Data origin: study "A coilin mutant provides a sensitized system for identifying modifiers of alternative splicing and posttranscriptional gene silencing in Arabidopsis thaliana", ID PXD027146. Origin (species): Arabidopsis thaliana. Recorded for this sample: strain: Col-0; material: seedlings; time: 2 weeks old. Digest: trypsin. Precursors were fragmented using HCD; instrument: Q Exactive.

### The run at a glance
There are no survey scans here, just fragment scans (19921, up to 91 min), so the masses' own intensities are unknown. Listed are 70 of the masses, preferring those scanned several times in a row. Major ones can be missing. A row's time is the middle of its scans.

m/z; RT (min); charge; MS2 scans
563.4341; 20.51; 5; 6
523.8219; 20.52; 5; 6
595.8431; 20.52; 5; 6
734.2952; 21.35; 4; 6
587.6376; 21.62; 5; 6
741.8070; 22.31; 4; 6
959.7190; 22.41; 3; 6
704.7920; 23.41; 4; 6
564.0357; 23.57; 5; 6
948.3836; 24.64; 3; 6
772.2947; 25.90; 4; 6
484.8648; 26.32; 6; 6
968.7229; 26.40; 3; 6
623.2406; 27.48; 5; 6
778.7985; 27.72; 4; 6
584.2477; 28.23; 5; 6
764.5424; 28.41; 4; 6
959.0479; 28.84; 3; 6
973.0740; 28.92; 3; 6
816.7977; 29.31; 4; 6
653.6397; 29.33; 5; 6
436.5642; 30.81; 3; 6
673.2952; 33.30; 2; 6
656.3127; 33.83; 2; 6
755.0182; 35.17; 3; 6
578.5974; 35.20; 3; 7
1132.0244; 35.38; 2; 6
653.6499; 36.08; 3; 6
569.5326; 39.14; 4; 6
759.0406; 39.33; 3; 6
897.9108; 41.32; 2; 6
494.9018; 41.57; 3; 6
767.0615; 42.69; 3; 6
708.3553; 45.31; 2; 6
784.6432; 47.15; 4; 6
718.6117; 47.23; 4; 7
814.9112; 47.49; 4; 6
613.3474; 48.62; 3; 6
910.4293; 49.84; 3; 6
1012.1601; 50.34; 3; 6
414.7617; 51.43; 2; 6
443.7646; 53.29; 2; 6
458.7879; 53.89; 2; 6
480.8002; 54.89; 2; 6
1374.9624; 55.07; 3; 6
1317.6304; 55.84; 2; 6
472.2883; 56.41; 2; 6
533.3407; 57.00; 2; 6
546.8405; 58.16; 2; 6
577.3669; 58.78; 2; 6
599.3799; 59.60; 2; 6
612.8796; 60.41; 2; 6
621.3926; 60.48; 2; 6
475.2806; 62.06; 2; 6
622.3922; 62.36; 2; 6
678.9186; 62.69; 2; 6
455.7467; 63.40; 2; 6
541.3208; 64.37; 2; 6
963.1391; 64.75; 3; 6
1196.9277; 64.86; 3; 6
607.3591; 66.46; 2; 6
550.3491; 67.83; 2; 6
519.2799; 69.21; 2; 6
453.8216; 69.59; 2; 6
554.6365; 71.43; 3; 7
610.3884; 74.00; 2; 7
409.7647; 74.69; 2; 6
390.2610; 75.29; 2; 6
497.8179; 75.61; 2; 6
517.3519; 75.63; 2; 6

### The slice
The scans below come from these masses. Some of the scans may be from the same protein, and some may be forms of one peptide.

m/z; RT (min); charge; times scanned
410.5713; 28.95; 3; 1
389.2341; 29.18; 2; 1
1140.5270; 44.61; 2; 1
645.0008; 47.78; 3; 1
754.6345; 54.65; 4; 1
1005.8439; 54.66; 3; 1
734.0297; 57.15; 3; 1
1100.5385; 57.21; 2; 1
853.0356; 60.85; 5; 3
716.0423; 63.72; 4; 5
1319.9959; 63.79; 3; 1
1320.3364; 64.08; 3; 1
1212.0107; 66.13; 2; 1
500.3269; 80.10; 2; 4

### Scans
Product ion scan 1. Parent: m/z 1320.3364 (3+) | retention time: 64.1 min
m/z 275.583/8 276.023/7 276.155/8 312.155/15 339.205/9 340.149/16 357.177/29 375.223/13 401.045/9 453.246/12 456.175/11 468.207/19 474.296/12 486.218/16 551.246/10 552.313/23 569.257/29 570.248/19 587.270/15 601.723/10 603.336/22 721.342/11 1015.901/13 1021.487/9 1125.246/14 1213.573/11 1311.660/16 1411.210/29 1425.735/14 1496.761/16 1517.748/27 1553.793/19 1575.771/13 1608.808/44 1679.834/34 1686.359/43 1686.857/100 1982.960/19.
Peak assignments: 276.155 y2; 339.205 int PGLA; 340.149 b3-NH3; 357.177 b3; 375.223 y3; 453.246 int PGLAN; 468.207 b4-H2O; 474.296 y4; 486.218 b4; 552.313 int PGLANV; 569.257 b5-H2O; 570.248 b5-NH3; 587.270 b5; 603.336 y5; 1021.487 b10-H2O; 1608.808 y14; 1679.834 y15; 1686.359 y32(2+); 1686.857 y32(2+) 13C
Peptide call: QDIETPGLANVAATVMNLHGFVAPSDYETSLIEVVEK selected as M+1
Match confidence: 70%
Could also be: QDIETPGLANVAATVMN(deam)LHGFVAPSDYETSLIEVVEK (prob. 20%); another sequence or form (prob. 10%)
The extra dalton could be deamidation or an isotope peak.
Protein: Probable 2,3-bisphosphoglycerate-independent phosphoglycerate mutase 2 (PGM2, Q9M9K1)

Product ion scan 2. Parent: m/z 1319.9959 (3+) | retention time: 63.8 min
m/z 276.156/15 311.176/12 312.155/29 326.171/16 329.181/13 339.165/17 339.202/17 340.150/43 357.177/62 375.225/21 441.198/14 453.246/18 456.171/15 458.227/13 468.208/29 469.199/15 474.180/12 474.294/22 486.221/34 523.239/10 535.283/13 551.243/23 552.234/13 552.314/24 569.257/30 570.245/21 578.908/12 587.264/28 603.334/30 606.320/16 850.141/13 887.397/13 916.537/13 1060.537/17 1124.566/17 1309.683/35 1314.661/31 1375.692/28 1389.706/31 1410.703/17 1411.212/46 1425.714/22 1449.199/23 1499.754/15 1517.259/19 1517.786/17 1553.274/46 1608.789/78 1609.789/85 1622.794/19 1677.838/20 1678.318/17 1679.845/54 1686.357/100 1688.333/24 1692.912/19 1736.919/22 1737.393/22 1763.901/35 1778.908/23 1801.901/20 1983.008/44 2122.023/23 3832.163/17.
Peak assignments: 276.156 y2; 329.181 a3; 339.165 b3-H2O; 339.202 int PGLA; 340.150 b3-NH3; 357.177 b3; 375.225 y3; 453.246 int PGLAN; 458.227 a4; 468.208 b4-H2O; 469.199 b4-NH3; 474.294 y4; 486.221 b4; 552.314 int PGLANV; 569.257 b5-H2O; 570.245 b5-NH3; 587.264 b5; 603.334 y5; 916.537 y8; 1060.537 y19(2+); 1309.683 y11; 1410.703 y26(2+); 1411.212 y26(2+) 13C; 1517.259 y28(2+); 1608.789 y14; 1609.789 y14 13C; 1677.838 y32-NH3(2+); 1678.318 b32(2+); 1679.845 y15; 1686.357 y32(2+); 1736.919 y33(2+); 1778.908 y16; 1983.008 y18
Peptide call: QDIETPGLANVAATVMNLHGFVAPSDYETSLIEVVEK
Match confidence: 90%
Could also be: nothing close
Protein: Probable 2,3-bisphosphoglycerate-independent phosphoglycerate mutase 2 (PGM2, Q9M9K1)

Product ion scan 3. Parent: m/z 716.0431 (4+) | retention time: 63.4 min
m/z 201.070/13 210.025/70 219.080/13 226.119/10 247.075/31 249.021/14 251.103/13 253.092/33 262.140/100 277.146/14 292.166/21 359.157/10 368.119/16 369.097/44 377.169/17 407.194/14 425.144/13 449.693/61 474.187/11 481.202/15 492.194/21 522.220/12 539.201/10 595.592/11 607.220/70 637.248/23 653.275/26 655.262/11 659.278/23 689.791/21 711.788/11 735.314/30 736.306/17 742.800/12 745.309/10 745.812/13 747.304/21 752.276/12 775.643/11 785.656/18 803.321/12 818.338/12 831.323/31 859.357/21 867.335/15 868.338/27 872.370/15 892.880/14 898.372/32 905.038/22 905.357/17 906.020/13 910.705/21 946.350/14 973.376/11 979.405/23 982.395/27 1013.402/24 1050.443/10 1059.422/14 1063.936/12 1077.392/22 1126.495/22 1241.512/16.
Peak assignments: nothing assigned
Peptide call: none found

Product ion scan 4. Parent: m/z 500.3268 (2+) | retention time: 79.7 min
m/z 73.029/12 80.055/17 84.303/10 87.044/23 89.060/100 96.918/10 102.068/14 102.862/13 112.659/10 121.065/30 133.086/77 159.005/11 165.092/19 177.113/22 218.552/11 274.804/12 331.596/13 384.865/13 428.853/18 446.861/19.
Peak assignments: nothing assigned
Peptide call: no reliable match

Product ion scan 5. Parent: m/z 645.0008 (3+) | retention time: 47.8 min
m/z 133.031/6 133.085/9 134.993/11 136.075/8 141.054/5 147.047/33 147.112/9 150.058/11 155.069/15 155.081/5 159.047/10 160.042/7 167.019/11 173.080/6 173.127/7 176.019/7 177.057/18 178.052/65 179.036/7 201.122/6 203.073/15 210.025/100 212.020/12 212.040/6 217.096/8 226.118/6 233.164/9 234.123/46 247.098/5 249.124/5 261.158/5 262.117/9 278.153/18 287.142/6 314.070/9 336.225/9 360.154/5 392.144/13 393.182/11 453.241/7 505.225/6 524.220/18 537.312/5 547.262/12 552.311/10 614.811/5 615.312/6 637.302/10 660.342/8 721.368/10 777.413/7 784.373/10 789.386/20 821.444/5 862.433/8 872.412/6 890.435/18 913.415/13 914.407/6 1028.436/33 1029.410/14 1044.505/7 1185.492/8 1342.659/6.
Peak assignments: 150.058 y1; 249.124 y2; 547.262 b4; 614.811 b11(2+); 615.312 b11(2+) 13C; 660.342 b5; 721.368 b13(2+); 789.386 b6; 862.433 a7; 872.412 b7-H2O; 890.435 b7; 1044.505 b9; 1342.659 b12
Peptide call: FRQDIETPGLANVAATVM
Match confidence: 90%
Could also be: nothing close
Protein: Probable 2,3-bisphosphoglycerate-independent phosphoglycerate mutase 2 (PGM2, Q9M9K1)

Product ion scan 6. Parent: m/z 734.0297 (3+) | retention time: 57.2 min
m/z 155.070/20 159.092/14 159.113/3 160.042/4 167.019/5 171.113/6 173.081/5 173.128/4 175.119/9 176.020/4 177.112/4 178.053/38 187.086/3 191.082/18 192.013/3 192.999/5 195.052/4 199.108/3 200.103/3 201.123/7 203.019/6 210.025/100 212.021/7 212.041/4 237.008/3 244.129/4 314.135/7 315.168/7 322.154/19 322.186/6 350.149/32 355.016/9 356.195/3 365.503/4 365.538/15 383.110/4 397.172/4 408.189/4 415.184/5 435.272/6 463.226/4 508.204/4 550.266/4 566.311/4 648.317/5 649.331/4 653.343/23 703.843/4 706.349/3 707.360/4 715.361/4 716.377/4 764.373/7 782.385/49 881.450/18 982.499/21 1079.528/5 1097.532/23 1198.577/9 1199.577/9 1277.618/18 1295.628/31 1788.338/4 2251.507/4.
Peak assignments: 159.092 immonium W; 171.113 int PT-CO; 173.128 int LS-CO; 175.119 y1; 199.108 int PT; 200.103 int AQ; 201.123 int LS; 244.129 int SVG; 314.135 int PTD; 315.168 int SVGA; 322.154 a2; 322.186 y2; 350.149 b2; 356.195 int VGAQ; 415.184 int PTDT; 435.272 y3; 550.266 b4; 566.311 y4; 648.317 y11(2+); 649.331 b5; 653.343 y5; 706.349 b6; 764.373 y6-H2O; 782.385 y6; 881.450 y7; 982.499 y8; 1097.532 y9; 1198.577 y10; 1199.577 y10 13C; 1277.618 y11-H2O; 1295.628 y11
Peptide call: YWLSVGAQPTDTVESMLFR
Match confidence: 99%
Could also be: nothing close
Protein: Small ribosomal subunit protein bS16cy (RPS16-1, O65686)

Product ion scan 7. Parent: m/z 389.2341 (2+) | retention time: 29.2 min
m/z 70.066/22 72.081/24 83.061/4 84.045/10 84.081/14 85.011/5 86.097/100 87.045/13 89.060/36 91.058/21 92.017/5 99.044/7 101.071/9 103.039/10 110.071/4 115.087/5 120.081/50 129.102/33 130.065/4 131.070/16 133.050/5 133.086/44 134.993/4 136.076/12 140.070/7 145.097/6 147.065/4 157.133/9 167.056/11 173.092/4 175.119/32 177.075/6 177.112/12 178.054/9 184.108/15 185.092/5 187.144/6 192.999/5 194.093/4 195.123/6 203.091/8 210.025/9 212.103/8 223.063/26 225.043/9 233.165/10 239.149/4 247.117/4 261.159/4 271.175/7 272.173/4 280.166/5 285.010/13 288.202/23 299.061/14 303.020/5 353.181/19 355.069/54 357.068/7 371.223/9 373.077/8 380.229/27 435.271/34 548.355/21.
Peak assignments: 72.081 immonium V; 86.097 immonium L/I; 120.081 immonium F; 145.097 a2; 173.092 b2; 175.119 y1; 271.175 y2-NH3; 288.202 y2; 380.229 prec-H2O(2+); 435.271 y3
Peptide call: TAVAFLR
Match confidence: 90%
Could also be: nothing close
Protein: Pre-mRNA-processing-splicing factor 8A (PRP8A, Q9SSD2) (or a close relative)

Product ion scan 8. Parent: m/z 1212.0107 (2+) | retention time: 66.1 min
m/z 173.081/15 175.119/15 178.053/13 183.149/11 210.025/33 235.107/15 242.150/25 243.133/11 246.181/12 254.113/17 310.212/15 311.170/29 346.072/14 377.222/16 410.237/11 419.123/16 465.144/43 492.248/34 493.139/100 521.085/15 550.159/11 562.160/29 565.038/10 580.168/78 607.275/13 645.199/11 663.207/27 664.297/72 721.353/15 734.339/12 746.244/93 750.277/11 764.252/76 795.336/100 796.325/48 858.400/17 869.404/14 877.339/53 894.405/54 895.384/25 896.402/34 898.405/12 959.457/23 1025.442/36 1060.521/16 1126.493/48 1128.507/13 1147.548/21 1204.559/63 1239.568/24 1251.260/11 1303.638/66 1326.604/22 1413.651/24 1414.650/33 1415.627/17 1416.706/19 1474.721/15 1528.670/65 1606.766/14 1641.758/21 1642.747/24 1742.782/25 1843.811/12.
Peak assignments: 235.107 int FS; 246.181 y2; 346.072 b3; 377.222 y3; 419.123 int MGDD; 465.144 a4; 492.248 y4; 493.139 b4; 562.160 b5-H2O; 580.168 b5; 607.275 y5; 663.207 b6-H2O; 664.297 y6; 764.252 b7-H2O; 795.336 y7; 877.339 b8-H2O; 894.405 y8; 1025.442 y9; 1126.493 y10; 1239.568 y11; 1326.604 y12; 1413.651 y13; 1414.650 y13 13C; 1528.670 y14; 1641.758 y15; 1742.782 y16
Peptide call: C(pyrocam)SDFSTTIDSSLTMVMGDDMVK
Match confidence: 70%
Could also be: another sequence or form (prob. 30%)
Protein: Glyceraldehyde-3-phosphate dehydrogenase GAPA1, chloroplastic (GAPA1, P25856), if the peptide is right

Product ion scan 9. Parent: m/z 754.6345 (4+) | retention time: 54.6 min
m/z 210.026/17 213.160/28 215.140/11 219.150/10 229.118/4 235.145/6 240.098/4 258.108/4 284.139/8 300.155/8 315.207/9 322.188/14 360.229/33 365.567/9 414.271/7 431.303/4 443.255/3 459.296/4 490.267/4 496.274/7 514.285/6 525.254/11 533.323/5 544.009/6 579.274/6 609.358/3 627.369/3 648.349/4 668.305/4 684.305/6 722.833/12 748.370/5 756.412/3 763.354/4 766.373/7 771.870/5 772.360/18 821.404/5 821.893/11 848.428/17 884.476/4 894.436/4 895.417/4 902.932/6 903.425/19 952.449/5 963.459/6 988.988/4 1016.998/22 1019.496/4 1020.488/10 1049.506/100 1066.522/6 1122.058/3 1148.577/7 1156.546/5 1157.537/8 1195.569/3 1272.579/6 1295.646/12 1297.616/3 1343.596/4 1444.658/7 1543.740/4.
Peak assignments: 215.140 b2; 300.155 int LDA; 443.255 b4; 496.274 b5-H2O; 514.285 b5; 533.323 y4; 579.274 y10(2+); 609.358 b6-H2O; 627.369 b6; 648.349 y5; 722.833 y13(2+); 756.412 b7; 763.354 y14-H2O(2+); 772.360 y14(2+); 821.893 y15(2+); 848.428 y7; 884.476 b8; 894.436 y16-H2O(2+); 903.425 y16(2+); 963.459 y8; 1016.998 y19(2+); 1020.488 y9; 1066.522 y20(2+); 1122.058 y21-NH3(2+); 1157.537 y10; 1272.579 y11; 1343.596 y12; 1444.658 y13; 1543.740 y14
Peptide call: TILDAIEQVGGIYVVTADHGN(deam)AEDMVKR
Match confidence: 98%
Could also be: nothing close
Protein: Probable 2,3-bisphosphoglycerate-independent phosphoglycerate mutase 2 (PGM2, Q9M9K1)

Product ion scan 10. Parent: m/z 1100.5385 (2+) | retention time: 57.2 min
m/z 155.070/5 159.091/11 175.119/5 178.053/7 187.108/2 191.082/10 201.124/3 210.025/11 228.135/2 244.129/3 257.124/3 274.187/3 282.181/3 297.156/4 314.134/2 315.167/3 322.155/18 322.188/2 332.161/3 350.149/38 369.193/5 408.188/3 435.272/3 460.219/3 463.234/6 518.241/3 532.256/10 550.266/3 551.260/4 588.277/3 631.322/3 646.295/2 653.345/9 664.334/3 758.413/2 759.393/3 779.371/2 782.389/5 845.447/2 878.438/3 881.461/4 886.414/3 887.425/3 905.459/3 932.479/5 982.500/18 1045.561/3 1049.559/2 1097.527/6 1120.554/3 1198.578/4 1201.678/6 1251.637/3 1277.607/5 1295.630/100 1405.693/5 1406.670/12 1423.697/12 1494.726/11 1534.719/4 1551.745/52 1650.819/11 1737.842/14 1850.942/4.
The same neutral mass as scan 6, at another charge and at about the same time. Recurring here: that scan's y3, y5, y6, y7, y8, y9, y10 and y11.
Peak assignments: 159.091 immonium W; 175.119 y1; 187.108 int SV; 201.124 int LS; 228.135 int VGA; 244.129 int SVG; 257.124 int GAQ; 297.156 int AQP; 314.134 int PTD; 315.167 int SVGA; 322.155 a2; 322.188 y2; 350.149 b2; 435.272 y3; 463.234 b3; 532.256 b4-H2O; 550.266 b4; 631.322 b5-H2O; 653.345 y5; 782.389 y6; 881.461 y7; 905.459 b8; 982.500 y8; 1097.527 y9; 1198.578 y10; 1277.607 y11-H2O; 1295.630 y11; 1405.693 y12-H2O; 1406.670 y12-NH3; 1423.697 y12; 1494.726 y13; 1534.719 y14-NH3; 1551.745 y14; 1650.819 y15; 1737.842 y16; 1850.942 y17
Peptide call: YWLSVGAQPTDTVESMLFR
Match confidence: 99%
Could also be: nothing close
Protein: Small ribosomal subunit protein bS16cy (RPS16-1, O65686)

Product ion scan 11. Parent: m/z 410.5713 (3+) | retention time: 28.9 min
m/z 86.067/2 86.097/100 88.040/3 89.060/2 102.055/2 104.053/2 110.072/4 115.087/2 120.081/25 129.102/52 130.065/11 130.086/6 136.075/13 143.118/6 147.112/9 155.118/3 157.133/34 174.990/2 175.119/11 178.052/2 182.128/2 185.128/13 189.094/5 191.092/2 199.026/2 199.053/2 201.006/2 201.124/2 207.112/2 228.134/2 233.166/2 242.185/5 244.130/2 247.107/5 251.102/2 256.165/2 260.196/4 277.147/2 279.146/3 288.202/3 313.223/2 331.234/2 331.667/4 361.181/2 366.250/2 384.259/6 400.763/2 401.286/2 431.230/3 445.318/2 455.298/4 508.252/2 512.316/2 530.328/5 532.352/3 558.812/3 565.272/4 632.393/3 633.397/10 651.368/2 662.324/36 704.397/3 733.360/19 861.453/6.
Peak assignments: 86.097 immonium L/I; 102.055 immonium E; 120.081 immonium F; 157.133 a2; 175.119 y1; 185.128 b2; 242.185 int LK; 256.165 b3; 313.223 int ALK; 331.667 y6(2+); 361.181 y3; 384.259 int AALK; 431.230 y8(2+); 508.252 y4; 558.812 y11(2+); 565.272 y5; 662.324 y6; 733.360 y7; 861.453 y8
Peptide call: IAALKAPGFGER
Match confidence: 99%
Could also be: nothing close
Protein: Chaperonin 60 subunit beta 2, chloroplastic (CPN60B2, Q9LJE4)

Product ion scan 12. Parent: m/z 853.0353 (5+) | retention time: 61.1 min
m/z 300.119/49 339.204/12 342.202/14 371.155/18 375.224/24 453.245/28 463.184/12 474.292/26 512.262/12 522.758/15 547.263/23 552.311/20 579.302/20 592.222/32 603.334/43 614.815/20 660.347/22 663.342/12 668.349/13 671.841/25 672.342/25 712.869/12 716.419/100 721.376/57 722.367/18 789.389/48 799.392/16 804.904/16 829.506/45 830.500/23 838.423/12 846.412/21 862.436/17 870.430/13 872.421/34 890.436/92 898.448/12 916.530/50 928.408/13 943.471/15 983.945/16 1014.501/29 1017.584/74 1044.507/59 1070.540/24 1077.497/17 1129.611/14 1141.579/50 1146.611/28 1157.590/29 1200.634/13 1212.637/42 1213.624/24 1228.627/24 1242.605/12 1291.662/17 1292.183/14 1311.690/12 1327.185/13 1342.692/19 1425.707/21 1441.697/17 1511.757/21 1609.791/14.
Against scan 2, this peptide measures about 303.17 Da heavier. The peaks in common include scan 2's y3, y4, y5 and y8. Shifted by that mass: scan 2's b3 to 660.347 (b5 here), b4 to 789.389 (b6 here), b5 to 890.436 (b7 here).
Peak assignments: 300.119 int PSD; 339.204 int PGLA; 342.202 int IEV; 371.155 int APSD; 375.224 y3; 453.245 int PGLAN; 463.184 int PSDY; 474.292 y4; 522.758 b9(2+); 547.263 b4; 552.311 int PGLANV; 579.302 b10(2+); 592.222 int PSDYE; 603.334 y5; 614.815 b11(2+); 660.347 b5; 671.841 b12(2+); 672.342 b12(2+) 13C; 712.869 y12(2+); 716.419 y6; 721.376 b13(2+); 789.389 b6; 804.904 y14(2+); 829.506 y7; 862.436 a7; 872.421 b7-H2O; 890.436 b7; 916.530 y8; 1017.584 y9; 1044.507 b9; 1129.611 y10-NH3; 1157.590 b10; 1200.634 a11; 1228.627 b11; 1291.662 b24(2+); 1327.185 b25(2+); 1511.757 y13
Peptide call: FRQDIETPGLANVAATVMNLHGFVAPSDYETSLIEVVEK
Match confidence: 99%
Could also be: nothing close
Protein: Probable 2,3-bisphosphoglycerate-independent phosphoglycerate mutase 2 (PGM2, Q9M9K1)

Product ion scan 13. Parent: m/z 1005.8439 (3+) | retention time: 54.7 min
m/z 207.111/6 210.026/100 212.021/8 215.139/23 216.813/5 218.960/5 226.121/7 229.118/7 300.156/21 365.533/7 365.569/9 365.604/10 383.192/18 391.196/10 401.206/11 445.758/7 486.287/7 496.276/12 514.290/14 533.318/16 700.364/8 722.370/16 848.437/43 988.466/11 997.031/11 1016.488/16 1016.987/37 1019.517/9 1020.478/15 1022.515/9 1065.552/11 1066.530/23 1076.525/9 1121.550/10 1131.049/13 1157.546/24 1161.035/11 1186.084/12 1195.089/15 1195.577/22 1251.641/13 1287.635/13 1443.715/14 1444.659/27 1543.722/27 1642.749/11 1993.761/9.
The same neutral mass as scan 9, in a different charge state and at about the same time. The peaks in common include scan 9's y4, y7, y9, y10, y13, y14, y19(2+) and y20(2+).
Peak assignments: 215.139 b2; 229.118 int LD; 300.156 int LDA; 391.196 int GGIY; 496.276 b5-H2O; 514.290 b5; 533.318 y4; 848.437 y7; 988.466 y18(2+); 1016.987 y19(2+); 1020.478 y9; 1066.530 y20(2+); 1121.550 y21-H2O(2+); 1157.546 y10; 1186.084 y22-H2O(2+); 1195.089 y22(2+); 1251.641 y23(2+); 1444.659 y13; 1543.722 y14
Peptide call: TILDAIEQVGGIYVVTADHGN(deam)AEDMVKR
Match confidence: 90%
Could also be: nothing close
Protein: Probable 2,3-bisphosphoglycerate-independent phosphoglycerate mutase 2 (PGM2, Q9M9K1)

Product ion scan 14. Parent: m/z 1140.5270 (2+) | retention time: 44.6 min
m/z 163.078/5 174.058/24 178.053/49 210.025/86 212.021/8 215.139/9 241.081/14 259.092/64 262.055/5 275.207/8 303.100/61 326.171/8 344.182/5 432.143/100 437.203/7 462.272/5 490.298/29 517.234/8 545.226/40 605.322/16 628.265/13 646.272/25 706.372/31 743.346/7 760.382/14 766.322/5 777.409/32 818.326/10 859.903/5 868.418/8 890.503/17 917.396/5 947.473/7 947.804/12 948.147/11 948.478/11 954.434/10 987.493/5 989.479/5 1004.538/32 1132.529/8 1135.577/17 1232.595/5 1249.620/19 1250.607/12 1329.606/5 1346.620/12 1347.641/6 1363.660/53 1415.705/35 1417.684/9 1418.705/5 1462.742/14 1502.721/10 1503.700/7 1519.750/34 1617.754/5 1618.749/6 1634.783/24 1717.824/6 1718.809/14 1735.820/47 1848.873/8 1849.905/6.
Peak assignments: 174.058 b1; 215.139 int IT; 241.081 int EE-H2O; 259.092 int EE; 275.207 y2; 303.100 b2; 326.171 int EIT-H2O; 344.182 int EIT; 432.143 b3; 490.298 y4; 517.234 a4; 545.226 b4; 605.322 y5; 628.265 b5-H2O; 646.272 b5; 706.372 y6; 760.382 y14(2+); 777.409 y7; 818.326 b7; 859.903 y16-NH3(2+); 868.418 y16(2+); 917.396 b8; 989.479 y18(2+); 1004.538 y9; 1135.577 y10; 1232.595 y11-NH3; 1249.620 y11; 1363.660 y12; 1462.742 y13; 1502.721 y14-NH3; 1519.750 y14; 1617.754 y15-NH3; 1618.749 y15-NH3 13C; 1634.783 y15; 1717.824 y16-H2O; 1718.809 y16-NH3; 1735.820 y16
Peptide call: (ac)-MEEITDGVNNMNLATDSQKK
Match confidence: 99%
Could also be: nothing close
Protein: Uncharacterized protein At2g34160 (At2g34160, O22969)

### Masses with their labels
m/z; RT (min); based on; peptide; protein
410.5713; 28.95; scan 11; IAALKAPGFGER; CPN60B2
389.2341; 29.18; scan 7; TAVAFLR; PRP8A (or a close relative)
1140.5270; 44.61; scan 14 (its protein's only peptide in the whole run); (ac)-MEEITDGVNNMNLATDSQKK; At2g34160 (rests on one peptide)
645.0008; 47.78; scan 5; FRQDIETPGLANVAATVM; PGM2
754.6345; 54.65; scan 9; TILDAIEQVGGIYVVTADHGN(deam)AEDMVKR; PGM2
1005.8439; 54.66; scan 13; TILDAIEQVGGIYVVTADHGN(deam)AEDMVKR; PGM2
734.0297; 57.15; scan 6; YWLSVGAQPTDTVESMLFR; RPS16-1
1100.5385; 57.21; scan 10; YWLSVGAQPTDTVESMLFR; RPS16-1
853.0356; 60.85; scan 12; FRQDIETPGLANVAATVMNLHGFVAPSDYETSLIEVVEK; PGM2
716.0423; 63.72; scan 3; unassigned; -
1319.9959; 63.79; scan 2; QDIETPGLANVAATVMNLHGFVAPSDYETSLIEVVEK; PGM2
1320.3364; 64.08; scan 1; QDIETPGLANVAATVMNLHGFVAPSDYETSLIEVVEK selected as M+1 (uncertain); PGM2
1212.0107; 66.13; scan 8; C(pyrocam)SDFSTTIDSSLTMVMGDDMVK (uncertain); GAPA1, if the peptide is right
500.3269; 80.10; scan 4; unassigned; -

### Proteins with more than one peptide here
- Scans 1, 2, 5, 9, 12 and 13: 4 peptides of Probable 2,3-bisphosphoglycerate-independent phosphoglycerate mutase 2 (PGM2, Q9M9K1). These scans cover residues 455-482 and 522-560 of its 560 residues.